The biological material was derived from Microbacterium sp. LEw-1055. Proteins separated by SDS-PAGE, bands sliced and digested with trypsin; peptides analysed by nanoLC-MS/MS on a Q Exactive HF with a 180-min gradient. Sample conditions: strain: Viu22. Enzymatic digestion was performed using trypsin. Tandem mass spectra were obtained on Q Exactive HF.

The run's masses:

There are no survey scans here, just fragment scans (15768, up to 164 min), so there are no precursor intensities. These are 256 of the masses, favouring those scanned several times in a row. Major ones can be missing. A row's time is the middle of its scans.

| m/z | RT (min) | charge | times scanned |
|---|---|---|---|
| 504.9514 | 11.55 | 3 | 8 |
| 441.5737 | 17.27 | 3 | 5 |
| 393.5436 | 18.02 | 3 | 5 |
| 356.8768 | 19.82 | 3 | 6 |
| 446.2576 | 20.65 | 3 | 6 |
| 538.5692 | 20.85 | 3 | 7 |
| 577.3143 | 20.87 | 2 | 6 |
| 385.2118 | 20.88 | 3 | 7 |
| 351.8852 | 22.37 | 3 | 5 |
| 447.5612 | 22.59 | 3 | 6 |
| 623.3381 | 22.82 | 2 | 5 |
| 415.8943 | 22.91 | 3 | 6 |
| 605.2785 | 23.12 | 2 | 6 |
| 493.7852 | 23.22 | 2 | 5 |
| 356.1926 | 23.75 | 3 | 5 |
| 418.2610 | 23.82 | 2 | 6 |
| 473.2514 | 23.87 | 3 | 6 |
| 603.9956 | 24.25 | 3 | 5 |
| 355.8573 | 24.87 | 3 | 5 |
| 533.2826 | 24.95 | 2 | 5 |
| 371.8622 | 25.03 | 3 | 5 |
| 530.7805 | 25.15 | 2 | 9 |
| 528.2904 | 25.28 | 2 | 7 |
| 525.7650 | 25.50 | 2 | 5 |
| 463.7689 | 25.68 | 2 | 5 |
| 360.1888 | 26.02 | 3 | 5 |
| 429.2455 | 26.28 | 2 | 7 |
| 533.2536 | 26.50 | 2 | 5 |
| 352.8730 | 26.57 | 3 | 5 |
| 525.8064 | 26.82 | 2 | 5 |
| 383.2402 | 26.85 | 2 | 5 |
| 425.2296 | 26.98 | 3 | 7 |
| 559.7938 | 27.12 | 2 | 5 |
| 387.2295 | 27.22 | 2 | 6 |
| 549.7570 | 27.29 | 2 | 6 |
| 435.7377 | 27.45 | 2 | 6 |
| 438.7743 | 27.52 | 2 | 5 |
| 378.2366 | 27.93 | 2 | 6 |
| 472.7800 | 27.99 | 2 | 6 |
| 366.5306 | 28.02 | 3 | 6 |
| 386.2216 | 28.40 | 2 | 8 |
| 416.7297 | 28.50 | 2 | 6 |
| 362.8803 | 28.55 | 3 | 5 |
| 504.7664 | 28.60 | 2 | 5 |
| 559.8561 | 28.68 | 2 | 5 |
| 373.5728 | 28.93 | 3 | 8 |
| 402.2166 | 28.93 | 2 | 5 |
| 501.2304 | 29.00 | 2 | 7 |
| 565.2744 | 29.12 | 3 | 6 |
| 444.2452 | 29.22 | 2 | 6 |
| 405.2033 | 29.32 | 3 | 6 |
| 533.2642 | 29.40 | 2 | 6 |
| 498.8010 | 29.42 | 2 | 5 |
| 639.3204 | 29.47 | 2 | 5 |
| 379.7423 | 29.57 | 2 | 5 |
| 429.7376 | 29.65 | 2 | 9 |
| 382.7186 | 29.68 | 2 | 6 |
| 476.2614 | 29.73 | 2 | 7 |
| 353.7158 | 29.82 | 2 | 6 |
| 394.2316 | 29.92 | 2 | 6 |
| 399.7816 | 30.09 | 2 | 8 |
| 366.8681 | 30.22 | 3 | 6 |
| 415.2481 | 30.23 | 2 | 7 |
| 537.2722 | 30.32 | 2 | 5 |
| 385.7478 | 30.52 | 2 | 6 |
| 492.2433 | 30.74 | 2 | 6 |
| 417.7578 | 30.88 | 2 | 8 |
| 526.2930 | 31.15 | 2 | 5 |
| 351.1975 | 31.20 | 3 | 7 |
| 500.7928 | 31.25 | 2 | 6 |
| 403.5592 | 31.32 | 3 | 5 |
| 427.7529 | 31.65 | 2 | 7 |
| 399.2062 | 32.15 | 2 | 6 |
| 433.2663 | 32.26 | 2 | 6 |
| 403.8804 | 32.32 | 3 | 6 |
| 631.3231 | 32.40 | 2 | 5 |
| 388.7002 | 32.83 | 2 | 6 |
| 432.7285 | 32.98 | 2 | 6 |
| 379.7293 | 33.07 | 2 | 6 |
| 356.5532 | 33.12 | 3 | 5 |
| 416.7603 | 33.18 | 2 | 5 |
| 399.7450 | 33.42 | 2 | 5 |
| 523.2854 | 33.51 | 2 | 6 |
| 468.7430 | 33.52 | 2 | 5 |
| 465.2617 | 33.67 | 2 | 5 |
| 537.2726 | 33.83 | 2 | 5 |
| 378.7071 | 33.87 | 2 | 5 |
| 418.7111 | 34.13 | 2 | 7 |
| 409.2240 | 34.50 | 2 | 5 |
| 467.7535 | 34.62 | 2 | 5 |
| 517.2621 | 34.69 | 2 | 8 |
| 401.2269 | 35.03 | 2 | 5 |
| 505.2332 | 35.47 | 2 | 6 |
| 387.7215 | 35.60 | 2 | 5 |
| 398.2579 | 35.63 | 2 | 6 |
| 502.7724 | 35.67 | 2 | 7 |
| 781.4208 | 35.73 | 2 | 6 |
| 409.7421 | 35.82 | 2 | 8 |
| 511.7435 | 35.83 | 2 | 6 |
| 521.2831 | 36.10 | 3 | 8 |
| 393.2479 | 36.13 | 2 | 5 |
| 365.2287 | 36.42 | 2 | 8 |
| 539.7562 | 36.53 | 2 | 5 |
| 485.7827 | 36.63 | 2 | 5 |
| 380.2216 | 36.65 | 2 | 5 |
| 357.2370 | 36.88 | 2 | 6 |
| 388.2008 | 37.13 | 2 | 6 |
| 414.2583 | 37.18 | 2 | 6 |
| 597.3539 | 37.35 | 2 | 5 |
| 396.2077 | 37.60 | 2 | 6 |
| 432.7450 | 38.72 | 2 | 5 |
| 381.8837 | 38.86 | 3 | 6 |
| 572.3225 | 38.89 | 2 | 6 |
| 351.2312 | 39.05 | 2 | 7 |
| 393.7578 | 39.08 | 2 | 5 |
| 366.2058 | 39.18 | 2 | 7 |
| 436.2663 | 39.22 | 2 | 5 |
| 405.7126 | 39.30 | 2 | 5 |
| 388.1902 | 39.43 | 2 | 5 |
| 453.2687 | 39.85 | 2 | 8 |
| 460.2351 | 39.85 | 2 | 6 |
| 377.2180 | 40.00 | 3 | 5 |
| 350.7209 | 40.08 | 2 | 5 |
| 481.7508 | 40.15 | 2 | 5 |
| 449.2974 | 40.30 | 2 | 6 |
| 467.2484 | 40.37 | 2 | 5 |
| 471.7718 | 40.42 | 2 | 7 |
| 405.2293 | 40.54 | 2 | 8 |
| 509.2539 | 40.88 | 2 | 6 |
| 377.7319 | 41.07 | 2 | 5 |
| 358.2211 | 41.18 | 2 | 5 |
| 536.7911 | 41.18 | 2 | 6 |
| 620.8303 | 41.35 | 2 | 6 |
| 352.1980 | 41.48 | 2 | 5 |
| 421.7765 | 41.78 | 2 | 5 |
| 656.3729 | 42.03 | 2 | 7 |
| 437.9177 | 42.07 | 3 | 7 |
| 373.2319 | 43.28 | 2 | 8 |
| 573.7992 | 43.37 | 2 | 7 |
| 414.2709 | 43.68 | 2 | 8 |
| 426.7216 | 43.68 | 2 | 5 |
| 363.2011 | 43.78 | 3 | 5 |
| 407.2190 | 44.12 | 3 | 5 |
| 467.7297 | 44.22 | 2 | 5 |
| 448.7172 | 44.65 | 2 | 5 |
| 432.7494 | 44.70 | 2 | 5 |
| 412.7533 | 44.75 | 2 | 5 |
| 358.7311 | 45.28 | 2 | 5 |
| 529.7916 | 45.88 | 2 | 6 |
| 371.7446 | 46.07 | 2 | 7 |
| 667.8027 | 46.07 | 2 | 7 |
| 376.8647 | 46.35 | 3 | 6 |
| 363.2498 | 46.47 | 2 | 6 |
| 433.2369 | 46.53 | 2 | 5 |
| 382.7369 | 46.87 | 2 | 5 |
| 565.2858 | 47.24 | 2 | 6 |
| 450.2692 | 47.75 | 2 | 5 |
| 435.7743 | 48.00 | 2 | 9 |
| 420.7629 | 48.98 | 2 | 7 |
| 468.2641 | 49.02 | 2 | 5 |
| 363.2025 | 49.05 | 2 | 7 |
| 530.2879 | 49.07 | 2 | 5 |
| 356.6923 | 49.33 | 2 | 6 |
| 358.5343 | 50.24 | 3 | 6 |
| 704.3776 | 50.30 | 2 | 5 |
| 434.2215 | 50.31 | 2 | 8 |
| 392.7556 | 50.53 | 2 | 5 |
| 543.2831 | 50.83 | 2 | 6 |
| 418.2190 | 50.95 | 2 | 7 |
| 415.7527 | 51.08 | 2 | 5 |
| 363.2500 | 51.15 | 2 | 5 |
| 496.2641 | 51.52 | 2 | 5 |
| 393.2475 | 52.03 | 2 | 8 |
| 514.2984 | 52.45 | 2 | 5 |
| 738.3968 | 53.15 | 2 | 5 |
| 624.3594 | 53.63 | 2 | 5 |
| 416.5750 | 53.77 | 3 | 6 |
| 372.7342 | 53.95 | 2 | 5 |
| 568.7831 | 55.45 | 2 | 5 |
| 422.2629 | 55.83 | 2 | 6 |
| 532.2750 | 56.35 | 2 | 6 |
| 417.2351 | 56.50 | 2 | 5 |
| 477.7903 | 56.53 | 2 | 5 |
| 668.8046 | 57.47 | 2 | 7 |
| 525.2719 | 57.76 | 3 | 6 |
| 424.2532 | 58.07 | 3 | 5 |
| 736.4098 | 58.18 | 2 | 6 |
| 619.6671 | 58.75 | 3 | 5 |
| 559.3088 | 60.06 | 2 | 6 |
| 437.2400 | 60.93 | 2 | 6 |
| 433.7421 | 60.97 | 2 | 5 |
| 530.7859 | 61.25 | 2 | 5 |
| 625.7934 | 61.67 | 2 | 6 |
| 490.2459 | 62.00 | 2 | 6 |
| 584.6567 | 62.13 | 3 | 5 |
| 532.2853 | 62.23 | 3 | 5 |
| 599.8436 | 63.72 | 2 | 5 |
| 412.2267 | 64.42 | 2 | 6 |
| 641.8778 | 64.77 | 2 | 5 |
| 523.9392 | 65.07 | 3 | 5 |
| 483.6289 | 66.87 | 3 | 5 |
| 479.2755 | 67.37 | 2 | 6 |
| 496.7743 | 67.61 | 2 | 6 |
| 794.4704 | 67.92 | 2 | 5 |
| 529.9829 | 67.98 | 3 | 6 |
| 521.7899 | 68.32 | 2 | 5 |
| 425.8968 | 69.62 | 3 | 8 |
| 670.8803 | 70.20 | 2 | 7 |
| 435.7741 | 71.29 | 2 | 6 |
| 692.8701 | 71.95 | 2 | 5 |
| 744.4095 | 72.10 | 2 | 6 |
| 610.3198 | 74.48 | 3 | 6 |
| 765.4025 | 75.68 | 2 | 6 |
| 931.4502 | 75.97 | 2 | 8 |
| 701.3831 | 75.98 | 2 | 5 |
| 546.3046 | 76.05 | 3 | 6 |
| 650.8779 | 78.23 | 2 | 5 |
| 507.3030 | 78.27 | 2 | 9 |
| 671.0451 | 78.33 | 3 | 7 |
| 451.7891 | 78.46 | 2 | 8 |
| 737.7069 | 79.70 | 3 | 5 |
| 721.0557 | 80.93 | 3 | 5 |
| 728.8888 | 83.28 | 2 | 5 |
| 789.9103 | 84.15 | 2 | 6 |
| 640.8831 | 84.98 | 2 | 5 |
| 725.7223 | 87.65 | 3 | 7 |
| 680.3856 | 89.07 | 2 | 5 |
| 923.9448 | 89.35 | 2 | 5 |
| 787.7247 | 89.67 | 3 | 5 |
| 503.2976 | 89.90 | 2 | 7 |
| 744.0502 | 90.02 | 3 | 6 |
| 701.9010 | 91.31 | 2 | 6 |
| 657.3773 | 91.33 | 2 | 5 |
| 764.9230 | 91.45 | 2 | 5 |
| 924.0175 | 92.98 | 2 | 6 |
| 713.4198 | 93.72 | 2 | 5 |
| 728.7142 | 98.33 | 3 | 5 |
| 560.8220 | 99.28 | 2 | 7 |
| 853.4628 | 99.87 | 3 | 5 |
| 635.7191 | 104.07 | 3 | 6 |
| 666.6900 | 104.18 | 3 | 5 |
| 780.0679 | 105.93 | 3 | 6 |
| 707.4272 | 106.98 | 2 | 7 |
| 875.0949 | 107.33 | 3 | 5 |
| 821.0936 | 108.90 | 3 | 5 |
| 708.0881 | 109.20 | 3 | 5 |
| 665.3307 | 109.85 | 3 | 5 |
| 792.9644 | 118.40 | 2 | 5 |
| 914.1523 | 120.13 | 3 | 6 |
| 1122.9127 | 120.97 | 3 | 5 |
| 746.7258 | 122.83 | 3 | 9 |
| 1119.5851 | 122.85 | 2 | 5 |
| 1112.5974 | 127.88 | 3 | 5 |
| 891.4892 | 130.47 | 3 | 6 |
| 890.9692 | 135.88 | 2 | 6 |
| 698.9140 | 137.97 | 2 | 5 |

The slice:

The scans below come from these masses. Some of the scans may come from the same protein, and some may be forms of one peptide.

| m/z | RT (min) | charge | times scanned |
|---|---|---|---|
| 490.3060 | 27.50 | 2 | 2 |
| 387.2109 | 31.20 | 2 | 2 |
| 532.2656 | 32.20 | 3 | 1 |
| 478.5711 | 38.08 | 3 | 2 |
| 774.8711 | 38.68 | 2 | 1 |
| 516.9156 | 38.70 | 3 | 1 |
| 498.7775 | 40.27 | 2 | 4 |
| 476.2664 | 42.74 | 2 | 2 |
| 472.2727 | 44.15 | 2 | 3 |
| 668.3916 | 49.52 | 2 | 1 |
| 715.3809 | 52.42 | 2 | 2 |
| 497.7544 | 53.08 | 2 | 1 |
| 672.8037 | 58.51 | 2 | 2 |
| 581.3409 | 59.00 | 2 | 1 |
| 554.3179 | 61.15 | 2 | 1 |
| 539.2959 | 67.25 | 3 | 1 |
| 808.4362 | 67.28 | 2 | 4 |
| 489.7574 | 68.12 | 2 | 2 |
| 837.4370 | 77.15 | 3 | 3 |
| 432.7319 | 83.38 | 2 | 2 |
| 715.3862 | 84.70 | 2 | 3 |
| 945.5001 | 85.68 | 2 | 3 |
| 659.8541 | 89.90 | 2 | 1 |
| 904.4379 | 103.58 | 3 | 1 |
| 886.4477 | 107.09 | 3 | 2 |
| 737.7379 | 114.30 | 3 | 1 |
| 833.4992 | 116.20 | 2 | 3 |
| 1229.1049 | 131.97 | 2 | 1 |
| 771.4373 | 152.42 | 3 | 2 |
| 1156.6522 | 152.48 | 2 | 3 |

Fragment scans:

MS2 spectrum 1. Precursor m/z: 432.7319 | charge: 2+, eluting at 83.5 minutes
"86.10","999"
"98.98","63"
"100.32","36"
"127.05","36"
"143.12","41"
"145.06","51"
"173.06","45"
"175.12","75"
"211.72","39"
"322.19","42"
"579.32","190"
Peptide call: DGLGSLFR
How sure: almost certain
Ions assigned: 86.10 (Imm-L/I) | 145.06 (a2) | 173.06 (b2) | 175.12 (y1) | 322.19 (y2) | 579.32 (y5)

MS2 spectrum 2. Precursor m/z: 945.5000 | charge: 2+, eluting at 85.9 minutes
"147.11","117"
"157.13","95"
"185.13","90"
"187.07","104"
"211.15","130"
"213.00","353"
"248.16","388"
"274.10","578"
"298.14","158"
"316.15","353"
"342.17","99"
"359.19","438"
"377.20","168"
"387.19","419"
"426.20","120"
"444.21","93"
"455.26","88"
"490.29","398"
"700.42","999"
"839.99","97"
Peptide call: LSDALGAGSM[Oxidation]TGLPIIETK
How sure: highly likely
Ions assigned: 147.11 (y1) | 157.13 (internal AL-CO) | 185.13 (internal AL) | 187.07 (internal DA) | 248.16 (y2) | 274.10 (internal SDA) | 298.14 (b3-H2O) | 316.15 (b3) | 359.19 (y3-H2O) | 377.20 (y3) | 387.19 (b4) | 490.29 (y4) | 700.42 (y6)

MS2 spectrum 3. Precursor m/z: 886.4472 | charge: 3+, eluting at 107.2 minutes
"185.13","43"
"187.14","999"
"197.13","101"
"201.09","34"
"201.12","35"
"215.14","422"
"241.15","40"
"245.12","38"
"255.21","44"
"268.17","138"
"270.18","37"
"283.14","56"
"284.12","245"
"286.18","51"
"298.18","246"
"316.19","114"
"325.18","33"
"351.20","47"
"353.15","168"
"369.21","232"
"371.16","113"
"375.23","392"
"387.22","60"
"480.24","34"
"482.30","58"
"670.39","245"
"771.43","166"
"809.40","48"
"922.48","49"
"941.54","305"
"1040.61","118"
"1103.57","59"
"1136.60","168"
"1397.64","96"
Peptide call: TLTALEAADPVDEIDRVTQEDLSR
How sure: highly likely
Ions assigned: 185.13 (internal AL) | 187.14 (a2) | 197.13 (b2-H2O) | 201.09 (internal EA) | 201.12 (internal VT) | 215.14 (b2) | 245.12 (y2-NH3) | 268.17 (internal LTA-H2O) | 284.12 (internal ADP) | 286.18 (internal LTA) | 298.18 (b3-H2O) | 316.19 (b3) | 369.21 (b4-H2O) | 375.23 (y3) | 387.22 (b4) | 482.30 (b5-H2O) | 771.43 (b8) | 1103.57 (y9)

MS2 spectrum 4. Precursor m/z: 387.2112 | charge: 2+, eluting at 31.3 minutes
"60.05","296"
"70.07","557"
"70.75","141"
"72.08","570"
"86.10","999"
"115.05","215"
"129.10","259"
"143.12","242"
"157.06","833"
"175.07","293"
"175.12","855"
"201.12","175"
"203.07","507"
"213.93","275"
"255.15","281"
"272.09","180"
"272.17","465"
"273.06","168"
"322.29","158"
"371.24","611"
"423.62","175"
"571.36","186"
Peptide call: SDSLVPR
How sure: highly likely
Ions assigned: 60.05 (a1) | 70.07 (Imm-P) | 72.08 (Imm-V) | 86.10 (Imm-L/I) | 175.07 (a2) | 175.12 (y1) | 201.12 (internal SL) | 203.07 (b2) | 255.15 (y2-NH3) | 272.09 (b3-H2O) | 272.17 (y2) | 371.24 (y3) | 571.36 (y5)

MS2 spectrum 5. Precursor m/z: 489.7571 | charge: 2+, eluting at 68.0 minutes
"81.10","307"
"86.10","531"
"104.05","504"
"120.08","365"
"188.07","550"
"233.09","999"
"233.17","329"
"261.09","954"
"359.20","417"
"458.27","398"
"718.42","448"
Peptide call: MEFIVPSR
How sure: highly likely
Source protein: Translational GTPase TypA (typA, A0ACD4B2Q7, Microbacterium maritypicum)
Ions assigned: 86.10 (Imm-L/I) | 104.05 (Imm-M) | 120.08 (Imm-F) | 233.09 (a2) | 261.09 (b2) | 359.20 (y3) | 458.27 (y4) | 718.42 (y6)

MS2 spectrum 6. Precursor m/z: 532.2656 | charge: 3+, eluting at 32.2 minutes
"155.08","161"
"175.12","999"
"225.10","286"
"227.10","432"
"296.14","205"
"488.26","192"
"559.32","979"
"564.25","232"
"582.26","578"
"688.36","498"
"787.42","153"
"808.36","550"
Peptide call: SHAAGTGPEVEGEVVR
How sure: highly likely
Ions assigned: 155.08 (internal GP) | 175.12 (y1) | 225.10 (b2) | 227.10 (internal PE) | 296.14 (b3) | 559.32 (y5) | 564.25 (b7-H2O) | 582.26 (b7) | 688.36 (y6) | 787.42 (y7) | 808.36 (b9)

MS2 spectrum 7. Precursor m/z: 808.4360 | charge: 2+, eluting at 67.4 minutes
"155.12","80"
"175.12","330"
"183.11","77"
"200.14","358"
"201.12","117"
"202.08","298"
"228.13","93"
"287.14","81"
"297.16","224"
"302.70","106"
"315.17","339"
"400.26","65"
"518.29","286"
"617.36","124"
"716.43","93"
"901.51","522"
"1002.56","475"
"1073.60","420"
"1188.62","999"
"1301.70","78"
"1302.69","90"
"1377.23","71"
Peptide call: ISNIDATGQVVTLER
How sure: almost certain
Ions assigned: 175.12 (y1) | 183.11 (b2-H2O) | 200.14 (internal NI-CO) | 201.12 (b2) | 202.08 (internal SN) | 228.13 (internal NI) | 287.14 (y2-NH3) | 297.16 (b3-H2O) | 315.17 (b3) | 518.29 (y4) | 617.36 (y5) | 716.43 (y6) | 901.51 (y8) | 1002.56 (y9) | 1073.60 (y10) | 1188.62 (y11) | 1301.70 (y12)

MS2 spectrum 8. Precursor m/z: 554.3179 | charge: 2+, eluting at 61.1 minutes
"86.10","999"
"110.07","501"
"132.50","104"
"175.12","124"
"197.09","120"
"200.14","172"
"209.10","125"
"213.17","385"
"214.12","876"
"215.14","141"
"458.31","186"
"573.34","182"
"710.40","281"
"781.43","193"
Peptide call: VNIAHDLLGR
How sure: almost certain
Ions assigned: 86.10 (Imm-L/I) | 110.07 (Imm-H) | 175.12 (y1) | 197.09 (b2-NH3) | 209.10 (internal AH) | 214.12 (b2) | 458.31 (y4) | 573.34 (y5) | 710.40 (y6) | 781.43 (y7)

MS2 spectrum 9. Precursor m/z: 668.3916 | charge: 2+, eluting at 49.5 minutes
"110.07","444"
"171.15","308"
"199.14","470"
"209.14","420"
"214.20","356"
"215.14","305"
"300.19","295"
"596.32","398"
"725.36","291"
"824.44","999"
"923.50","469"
Peptide call: VVTLVVEHAVNR
How sure: almost certain
Source protein: AAA family ATPase (DC432_05795, A0A2T7WNH3, Microbacterium testaceum)
Ions assigned: 110.07 (Imm-H) | 171.15 (a2) | 199.14 (b2) | 215.14 (internal TL) | 300.19 (b3) | 596.32 (y5) | 725.36 (y6) | 824.44 (y7) | 923.50 (y8)

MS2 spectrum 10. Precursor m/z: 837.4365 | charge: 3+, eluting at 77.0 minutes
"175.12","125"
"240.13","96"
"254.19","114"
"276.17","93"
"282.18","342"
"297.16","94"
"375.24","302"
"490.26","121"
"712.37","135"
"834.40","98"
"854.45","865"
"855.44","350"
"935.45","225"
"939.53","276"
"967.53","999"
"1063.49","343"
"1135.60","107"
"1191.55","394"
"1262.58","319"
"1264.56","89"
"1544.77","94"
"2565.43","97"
Peptide call: RGDVAAAAAAIPAIAGAGATTQDDVTR
How sure: highly likely
Ions assigned: 175.12 (y1) | 276.17 (y2) | 282.18 (internal AIP) | 375.24 (y3) | 490.26 (y4) | 712.37 (b8) | 834.40 (y7) | 854.45 (b10) | 855.44 (y18-H2O++) | 935.45 (y8) | 939.53 (a11) | 967.53 (b11) | 1063.49 (y10) | 1191.55 (y12) | 1262.58 (y13)

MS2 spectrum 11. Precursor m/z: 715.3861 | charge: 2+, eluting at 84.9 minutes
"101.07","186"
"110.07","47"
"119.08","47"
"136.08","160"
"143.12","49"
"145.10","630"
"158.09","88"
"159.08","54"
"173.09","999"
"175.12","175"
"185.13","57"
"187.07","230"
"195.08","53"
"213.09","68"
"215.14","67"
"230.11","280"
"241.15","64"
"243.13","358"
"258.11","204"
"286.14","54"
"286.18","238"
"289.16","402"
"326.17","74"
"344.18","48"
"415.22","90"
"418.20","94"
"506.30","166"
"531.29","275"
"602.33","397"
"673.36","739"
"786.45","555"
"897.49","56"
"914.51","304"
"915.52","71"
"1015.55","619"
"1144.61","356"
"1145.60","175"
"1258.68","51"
Peptide call: TALETQLAALEGGR
How sure: almost certain
Ions assigned: 101.07 (Imm-Q) | 145.10 (a2) | 158.09 (y1-NH3) | 159.08 (internal EG-CO) | 173.09 (b2) | 175.12 (y1) | 185.13 (internal AL) | 187.07 (internal EG) | 215.14 (internal LE-CO) | 230.11 (internal TQ) | 243.13 (internal LE) | 286.18 (b3) | 289.16 (y3) | 326.17 (internal LET-H2O) | 344.18 (internal LET) | 415.22 (b4) | 418.20 (y4) | 531.29 (y5) | 602.33 (y6) | 673.36 (y7) | 786.45 (y8) | 897.49 (y9-NH3) | 914.51 (y9) | 1015.55 (y10)

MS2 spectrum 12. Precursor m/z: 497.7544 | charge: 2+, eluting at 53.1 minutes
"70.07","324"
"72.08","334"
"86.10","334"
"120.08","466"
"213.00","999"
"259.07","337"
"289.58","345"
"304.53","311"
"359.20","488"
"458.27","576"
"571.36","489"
Peptide call: M[Oxidation]EFIVPSR
How sure: highly likely
Source protein: Translational GTPase TypA (typA, A0ACD4B2Q7, Microbacterium maritypicum)
Ions assigned: 70.07 (Imm-P) | 72.08 (Imm-V) | 86.10 (Imm-L/I) | 120.08 (Imm-F) | 259.07 (b2-H2O) | 359.20 (y3) | 458.27 (y4) | 571.36 (y5)

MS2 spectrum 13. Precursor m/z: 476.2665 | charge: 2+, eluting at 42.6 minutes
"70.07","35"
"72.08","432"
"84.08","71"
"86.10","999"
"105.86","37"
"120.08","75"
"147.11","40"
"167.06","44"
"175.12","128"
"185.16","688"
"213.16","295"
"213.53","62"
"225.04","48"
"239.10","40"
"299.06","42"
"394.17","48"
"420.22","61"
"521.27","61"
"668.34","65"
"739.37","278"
Peptide call: VIAFTGSTR
How sure: almost certain
Ions assigned: 72.08 (Imm-V) | 86.10 (Imm-L/I) | 120.08 (Imm-F) | 175.12 (y1) | 185.16 (a2) | 213.16 (b2) | 420.22 (y4) | 521.27 (y5) | 668.34 (y6) | 739.37 (y7)

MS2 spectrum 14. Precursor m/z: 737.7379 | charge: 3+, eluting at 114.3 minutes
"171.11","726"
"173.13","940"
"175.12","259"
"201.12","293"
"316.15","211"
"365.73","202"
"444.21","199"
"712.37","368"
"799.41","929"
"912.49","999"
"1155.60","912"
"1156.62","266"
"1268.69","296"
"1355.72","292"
Peptide call: IGASIDSIVSLGSVLSGTHLER
How sure: highly likely
Ions assigned: 171.11 (b2) | 173.13 (internal SI-CO) | 175.12 (y1) | 201.12 (internal SI) | 316.15 (internal SID) | 712.37 (y6) | 799.41 (y7) | 912.49 (y8) | 1155.60 (y11) | 1268.69 (y12) | 1355.72 (y13)

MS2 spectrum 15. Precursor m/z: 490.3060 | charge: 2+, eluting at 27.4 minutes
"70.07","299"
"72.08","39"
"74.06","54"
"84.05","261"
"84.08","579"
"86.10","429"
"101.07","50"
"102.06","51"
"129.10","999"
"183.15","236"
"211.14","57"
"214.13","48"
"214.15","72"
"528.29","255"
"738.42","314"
Peptide call: KLPLAANPR
How sure: highly likely
Source protein: NAD(P)H-quinone dehydrogenase (NMQ05_06345, A0ACD4B9Z8, Microbacterium maritypicum)
Ions assigned: 70.07 (Imm-P) | 84.08 (Imm-K-NH3) | 86.10 (Imm-L/I) | 528.29 (y5) | 738.42 (y7)

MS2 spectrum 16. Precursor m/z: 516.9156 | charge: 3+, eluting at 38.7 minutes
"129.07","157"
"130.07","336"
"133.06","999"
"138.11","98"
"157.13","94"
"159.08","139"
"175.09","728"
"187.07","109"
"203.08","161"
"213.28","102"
Peptide call: MADSIRDKDAELAGG
How sure: about even
Ions assigned: 129.07 (internal AG) | 133.06 (y2) | 159.08 (internal AD-CO) | 175.09 (a2) | 187.07 (internal AD) | 203.08 (b2)

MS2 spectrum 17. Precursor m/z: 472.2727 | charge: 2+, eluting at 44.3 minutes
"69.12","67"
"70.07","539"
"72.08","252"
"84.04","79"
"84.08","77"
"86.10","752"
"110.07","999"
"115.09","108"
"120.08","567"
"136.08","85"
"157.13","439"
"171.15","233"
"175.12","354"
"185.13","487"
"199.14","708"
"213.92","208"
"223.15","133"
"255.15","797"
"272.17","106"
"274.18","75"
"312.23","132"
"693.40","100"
Peptide call: unassigned

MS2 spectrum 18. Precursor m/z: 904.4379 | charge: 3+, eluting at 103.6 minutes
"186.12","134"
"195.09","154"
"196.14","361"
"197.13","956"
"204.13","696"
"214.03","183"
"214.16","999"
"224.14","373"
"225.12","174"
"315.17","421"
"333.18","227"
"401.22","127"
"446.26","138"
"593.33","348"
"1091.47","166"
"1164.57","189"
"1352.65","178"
Peptide call: QLGFTDDQFGHISTGGGASLEFLEGK
How sure: about even
Ions assigned: 186.12 (y2-H2O) | 195.09 (internal GH) | 204.13 (y2) | 214.16 (a2) | 224.14 (b2-H2O) | 225.12 (b2-NH3) | 315.17 (y3-H2O) | 333.18 (y3) | 446.26 (y4) | 593.33 (y5) | 1091.47 (b10-H2O) | 1164.57 (y12) | 1352.65 (y14)

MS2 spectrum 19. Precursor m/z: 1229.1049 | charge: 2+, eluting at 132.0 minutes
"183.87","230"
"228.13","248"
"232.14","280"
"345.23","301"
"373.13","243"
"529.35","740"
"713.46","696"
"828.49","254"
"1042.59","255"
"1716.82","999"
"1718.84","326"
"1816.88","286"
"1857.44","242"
Peptide call: GVAGEDLVSDDELDVDDAIALLGR
How sure: highly likely
Ions assigned: 228.13 (b3) | 232.14 (y2) | 345.23 (y3) | 529.35 (y5) | 713.46 (y7) | 828.49 (y8) | 1042.59 (y10) | 1716.82 (y16)

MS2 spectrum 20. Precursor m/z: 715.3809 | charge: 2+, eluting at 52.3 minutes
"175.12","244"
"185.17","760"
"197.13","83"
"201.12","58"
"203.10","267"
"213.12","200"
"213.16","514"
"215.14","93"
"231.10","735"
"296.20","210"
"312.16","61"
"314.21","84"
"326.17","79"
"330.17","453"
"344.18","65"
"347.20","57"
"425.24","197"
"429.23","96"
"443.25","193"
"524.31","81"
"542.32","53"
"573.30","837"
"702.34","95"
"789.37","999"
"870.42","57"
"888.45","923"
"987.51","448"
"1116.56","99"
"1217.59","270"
Peptide call: VLTEVVSEPETAR
How sure: almost certain
Ions assigned: 175.12 (y1) | 185.17 (a2) | 197.13 (internal LT-H2O) | 203.10 (internal TE-CO) | 213.16 (b2) | 215.14 (internal LT) | 231.10 (internal TE) | 296.20 (b3-H2O) | 312.16 (internal TEV-H2O) | 314.21 (b3) | 326.17 (internal LTE-H2O) | 330.17 (internal TEV) | 344.18 (internal LTE) | 347.20 (y3) | 425.24 (b4-H2O) | 429.23 (internal TEVV) | 443.25 (b4) | 524.31 (b5-H2O) | 542.32 (b5) | 573.30 (y5) | 702.34 (y6) | 789.37 (y7) | 870.42 (y8-H2O) | 888.45 (y8) | 987.51 (y9) | 1116.56 (y10) | 1217.59 (y11)

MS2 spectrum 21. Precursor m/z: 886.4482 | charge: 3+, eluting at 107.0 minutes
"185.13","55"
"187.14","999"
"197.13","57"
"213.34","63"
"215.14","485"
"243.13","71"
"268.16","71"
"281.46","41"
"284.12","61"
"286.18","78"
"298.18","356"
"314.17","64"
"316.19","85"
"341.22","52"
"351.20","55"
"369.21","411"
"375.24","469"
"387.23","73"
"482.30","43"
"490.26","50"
The same precursor as scan 3 and at about the same time. Shared peaks include that scan's b2, b3, b4 and y3.
Peptide call: TLTALEAADPVDEIDRVTQEDLSR
How sure: about even
Ions assigned: 185.13 (internal AL) | 187.14 (a2) | 197.13 (b2-H2O) | 215.14 (b2) | 243.13 (internal LE) | 268.16 (internal LTA-H2O) | 284.12 (internal ADP) | 286.18 (internal LTA) | 298.18 (b3-H2O) | 316.19 (b3) | 369.21 (b4-H2O) | 375.24 (y3) | 387.23 (b4) | 482.30 (b5-H2O) | 490.26 (y4)

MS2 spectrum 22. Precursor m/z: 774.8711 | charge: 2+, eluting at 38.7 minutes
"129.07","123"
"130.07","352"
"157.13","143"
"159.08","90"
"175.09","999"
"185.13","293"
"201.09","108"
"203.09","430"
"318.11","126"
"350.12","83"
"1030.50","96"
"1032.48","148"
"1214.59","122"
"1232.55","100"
Peptide call: MADSIRDKDAELAGG
How sure: highly likely
Ions assigned: 129.07 (internal AG) | 157.13 (internal LA-CO) | 175.09 (a2) | 185.13 (internal LA) | 201.09 (internal AE) | 203.09 (b2) | 318.11 (b3) | 1032.48 (b9) | 1214.59 (y12-NH3) | 1232.55 (b11)

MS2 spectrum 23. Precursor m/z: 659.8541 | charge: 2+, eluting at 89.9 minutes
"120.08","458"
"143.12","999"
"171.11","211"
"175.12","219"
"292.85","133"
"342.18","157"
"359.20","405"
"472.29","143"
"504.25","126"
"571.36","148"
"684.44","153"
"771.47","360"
Peptide call: AVDDFSLVIPSR
How sure: highly likely
Lower-ranked matches: AVDDFSLVLPSR, less likely
The sequence fits with Ile and with Leu.
Source protein: ABC-type quaternary amine transporter (RSA3_11860, A0A147F6L1, Microbacterium testaceum)
Ions assigned, assuming the first: 120.08 (Imm-F) | 143.12 (a2) | 171.11 (b2) | 175.12 (y1) | 342.18 (y3-NH3) | 359.20 (y3) | 472.29 (y4) | 571.36 (y5) | 684.44 (y6) | 771.47 (y7)

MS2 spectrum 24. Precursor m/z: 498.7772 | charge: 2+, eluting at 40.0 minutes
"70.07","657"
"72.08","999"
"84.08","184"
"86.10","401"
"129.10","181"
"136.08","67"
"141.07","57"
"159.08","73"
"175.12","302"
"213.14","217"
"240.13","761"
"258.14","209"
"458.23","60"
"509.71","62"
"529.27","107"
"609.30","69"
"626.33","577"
Peptide call: ASVIPAGPER
How sure: more likely than not
Lower-ranked matches: ASVLPAGPER, less likely
The sequence fits with Ile and with Leu.
Source protein: NADH dehydrogenase (NS220_12280, A0A147EVG0, Microbacterium testaceum)
Ions assigned, assuming the first: 70.07 (Imm-P) | 72.08 (Imm-V) | 86.10 (Imm-L/I) | 141.07 (b2-H2O) | 159.08 (b2) | 175.12 (y1) | 240.13 (b3-H2O) | 258.14 (b3) | 458.23 (y4) | 529.27 (y5) | 609.30 (y6-NH3) | 626.33 (y6)

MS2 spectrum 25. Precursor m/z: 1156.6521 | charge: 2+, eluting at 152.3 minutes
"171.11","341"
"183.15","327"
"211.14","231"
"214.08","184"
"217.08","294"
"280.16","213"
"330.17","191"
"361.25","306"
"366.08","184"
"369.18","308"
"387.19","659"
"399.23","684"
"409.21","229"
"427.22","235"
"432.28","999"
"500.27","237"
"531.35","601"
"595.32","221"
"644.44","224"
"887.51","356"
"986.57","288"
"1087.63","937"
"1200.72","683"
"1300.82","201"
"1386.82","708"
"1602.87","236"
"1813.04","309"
Peptide call: LGLDTPLSESVLTVQDIVATIK
How sure: almost certain
Ions assigned: 171.11 (b2) | 183.15 (internal PL-CO) | 211.14 (internal PL) | 217.08 (internal DT) | 330.17 (internal LDT) | 361.25 (y3) | 387.19 (internal GLDT) | 399.23 (b4) | 427.22 (internal LDTP) | 432.28 (y4) | 500.27 (b5) | 531.35 (y5) | 644.44 (y6) | 887.51 (y8) | 986.57 (y9) | 1087.63 (y10) | 1200.72 (y11) | 1386.82 (y13) | 1602.87 (y15) | 1813.04 (y17)

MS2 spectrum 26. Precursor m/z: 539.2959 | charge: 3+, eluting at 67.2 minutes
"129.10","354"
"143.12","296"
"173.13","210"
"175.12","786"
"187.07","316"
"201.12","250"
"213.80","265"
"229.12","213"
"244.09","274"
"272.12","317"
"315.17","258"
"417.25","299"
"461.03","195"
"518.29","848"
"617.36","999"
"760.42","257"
The same neutral mass as scan 7, in a different charge state and at about the same time. The peaks in common include scan 7's b2, b3, y1, y4 and y5.
Peptide call: ISNIDATGQVVTLER
How sure: highly likely
Ions assigned: 173.13 (a2) | 175.12 (y1) | 187.07 (internal DA) | 201.12 (b2) | 229.12 (internal ID) | 315.17 (b3) | 417.25 (y3) | 518.29 (y4) | 617.36 (y5)

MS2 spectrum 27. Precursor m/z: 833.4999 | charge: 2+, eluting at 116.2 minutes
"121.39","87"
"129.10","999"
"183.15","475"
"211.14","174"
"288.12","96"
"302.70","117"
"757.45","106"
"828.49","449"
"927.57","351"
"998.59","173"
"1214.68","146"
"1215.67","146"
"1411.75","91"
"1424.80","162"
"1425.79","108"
Peptide call: LKPLSEAVAAVEAIVR
How sure: highly likely
Ions assigned: 288.12 (internal SEA) | 757.45 (y7) | 828.49 (y8) | 927.57 (y9) | 998.59 (y10) | 1214.68 (y12) | 1424.80 (y14)

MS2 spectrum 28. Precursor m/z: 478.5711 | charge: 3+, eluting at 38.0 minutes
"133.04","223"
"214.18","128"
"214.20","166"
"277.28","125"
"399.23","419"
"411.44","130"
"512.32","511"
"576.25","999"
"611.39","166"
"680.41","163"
Peptide call: RLEIVSC[Carbamidomethyl]PSC[Carbamidomethyl]GR
How sure: highly likely
Ions assigned: 133.04 (Imm-C(cam)) | 399.23 (b3) | 512.32 (b4) | 576.25 (y5) | 611.39 (b5) | 680.41 (b6-H2O)

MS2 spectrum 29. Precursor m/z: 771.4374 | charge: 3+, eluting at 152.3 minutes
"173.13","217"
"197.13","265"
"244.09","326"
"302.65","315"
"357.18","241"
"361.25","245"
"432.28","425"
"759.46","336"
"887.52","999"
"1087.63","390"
Same neutral mass as scan 25, at another charge and at about the same time. The peaks in common include scan 25's y3, y4, y8 and y10.
Peptide call: LGLDTPLSESVLTVQDIVATIK
How sure: about even
Ions assigned: 244.09 (internal QD) | 357.18 (internal QDI) | 361.25 (y3) | 432.28 (y4) | 759.46 (y7) | 887.52 (y8) | 1087.63 (y10)

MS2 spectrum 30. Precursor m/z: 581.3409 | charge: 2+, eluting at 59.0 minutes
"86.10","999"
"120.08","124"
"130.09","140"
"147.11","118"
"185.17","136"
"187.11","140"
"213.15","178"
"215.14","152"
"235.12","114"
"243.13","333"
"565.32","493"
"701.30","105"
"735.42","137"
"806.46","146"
Peptide call: ELLAAVPHVGR
How sure: highly likely
Source protein: ABC transporter ATP-binding protein (MTE01_19290, A0A4Y3QL68, Microbacterium testaceum)
Ions assigned: 86.10 (Imm-L/I) | 215.14 (a2) | 235.12 (internal PH) | 243.13 (b2) | 565.32 (y5) | 735.42 (y7) | 806.46 (y8)

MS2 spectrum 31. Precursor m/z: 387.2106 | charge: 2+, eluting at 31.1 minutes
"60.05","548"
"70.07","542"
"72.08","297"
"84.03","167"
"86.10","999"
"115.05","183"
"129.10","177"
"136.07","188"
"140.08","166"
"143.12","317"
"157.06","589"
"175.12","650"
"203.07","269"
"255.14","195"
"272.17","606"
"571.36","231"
Same precursor as scan 4 and at about the same time. Shared peaks include that scan's b2, y1, y2 and y5.
Peptide call: SDSLVPR
How sure: highly likely
Ions assigned: 60.05 (a1) | 70.07 (Imm-P) | 72.08 (Imm-V) | 86.10 (Imm-L/I) | 175.12 (y1) | 203.07 (b2) | 255.14 (y2-NH3) | 272.17 (y2) | 571.36 (y5)

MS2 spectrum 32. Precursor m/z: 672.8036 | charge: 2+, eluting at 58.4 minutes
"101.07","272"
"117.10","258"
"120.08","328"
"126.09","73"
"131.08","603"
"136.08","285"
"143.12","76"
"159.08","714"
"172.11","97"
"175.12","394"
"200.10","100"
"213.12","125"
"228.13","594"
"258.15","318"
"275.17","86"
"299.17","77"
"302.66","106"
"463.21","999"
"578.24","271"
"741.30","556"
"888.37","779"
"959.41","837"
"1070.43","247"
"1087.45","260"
Peptide call: SAVQAFYDAGC[Carbamidomethyl]R
How sure: almost certain
Ions assigned: 101.07 (Imm-Q) | 120.08 (Imm-F) | 131.08 (a2) | 136.08 (Imm-Y) | 159.08 (b2) | 172.11 (internal QA-CO) | 175.12 (y1) | 200.10 (internal QA) | 228.13 (internal VQ) | 258.15 (b3) | 299.17 (internal AVQ) | 463.21 (y4) | 578.24 (y5) | 741.30 (y6) | 888.37 (y7) | 959.41 (y8) | 1070.43 (y9-NH3)

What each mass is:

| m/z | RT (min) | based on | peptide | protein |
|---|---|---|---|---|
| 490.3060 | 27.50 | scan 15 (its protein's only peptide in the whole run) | KLPLAANPR | NAD(P)H-quinone dehydrogenase (A0ACD4B9Z8) (rests on one peptide) |
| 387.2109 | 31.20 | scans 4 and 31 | SDSLVPR | - |
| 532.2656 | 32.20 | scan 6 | SHAAGTGPEVEGEVVR | - |
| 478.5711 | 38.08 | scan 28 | RLEIVSC[Carbamidomethyl]PSC[Carbamidomethyl]GR | - |
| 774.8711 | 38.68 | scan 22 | MADSIRDKDAELAGG | - |
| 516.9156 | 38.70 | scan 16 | MADSIRDKDAELAGG (uncertain) | - |
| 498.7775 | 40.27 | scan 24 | ASVIPAGPER (I or L uncertain) | NADH dehydrogenase (A0A147EVG0) |
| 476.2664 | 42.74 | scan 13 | VIAFTGSTR | - |
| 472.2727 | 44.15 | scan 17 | no label | - |
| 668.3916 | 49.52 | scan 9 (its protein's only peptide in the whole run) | VVTLVVEHAVNR | AAA family ATPase (A0A2T7WNH3) (rests on one peptide) |
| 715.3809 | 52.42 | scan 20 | VLTEVVSEPETAR | - |
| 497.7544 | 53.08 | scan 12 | M[Oxidation]EFIVPSR | typA |
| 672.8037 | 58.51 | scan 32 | SAVQAFYDAGC[Carbamidomethyl]R | - |
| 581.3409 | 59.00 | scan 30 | ELLAAVPHVGR | ABC transporter ATP-binding protein (A0A4Y3QL68) |
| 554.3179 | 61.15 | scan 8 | VNIAHDLLGR | - |
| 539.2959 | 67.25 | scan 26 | ISNIDATGQVVTLER | - |
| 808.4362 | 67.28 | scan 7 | ISNIDATGQVVTLER | - |
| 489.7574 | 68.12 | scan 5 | MEFIVPSR | typA |
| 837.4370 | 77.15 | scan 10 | RGDVAAAAAAIPAIAGAGATTQDDVTR | - |
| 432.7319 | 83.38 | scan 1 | DGLGSLFR | - |
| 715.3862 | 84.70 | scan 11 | TALETQLAALEGGR | - |
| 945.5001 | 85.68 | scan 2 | LSDALGAGSM[Oxidation]TGLPIIETK | - |
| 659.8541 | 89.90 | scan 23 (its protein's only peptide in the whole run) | AVDDFSLVIPSR | ABC-type quaternary amine transporter (A0A147F6L1) (rests on one peptide) |
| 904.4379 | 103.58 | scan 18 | QLGFTDDQFGHISTGGGASLEFLEGK (uncertain) | - |
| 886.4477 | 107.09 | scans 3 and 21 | TLTALEAADPVDEIDRVTQEDLSR | - |
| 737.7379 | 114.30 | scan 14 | IGASIDSIVSLGSVLSGTHLER | - |
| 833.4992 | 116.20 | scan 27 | LKPLSEAVAAVEAIVR | - |
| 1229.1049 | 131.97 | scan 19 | GVAGEDLVSDDELDVDDAIALLGR | - |
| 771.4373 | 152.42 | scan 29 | LGLDTPLSESVLTVQDIVATIK (uncertain) | - |
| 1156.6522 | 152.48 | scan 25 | LGLDTPLSESVLTVQDIVATIK | - |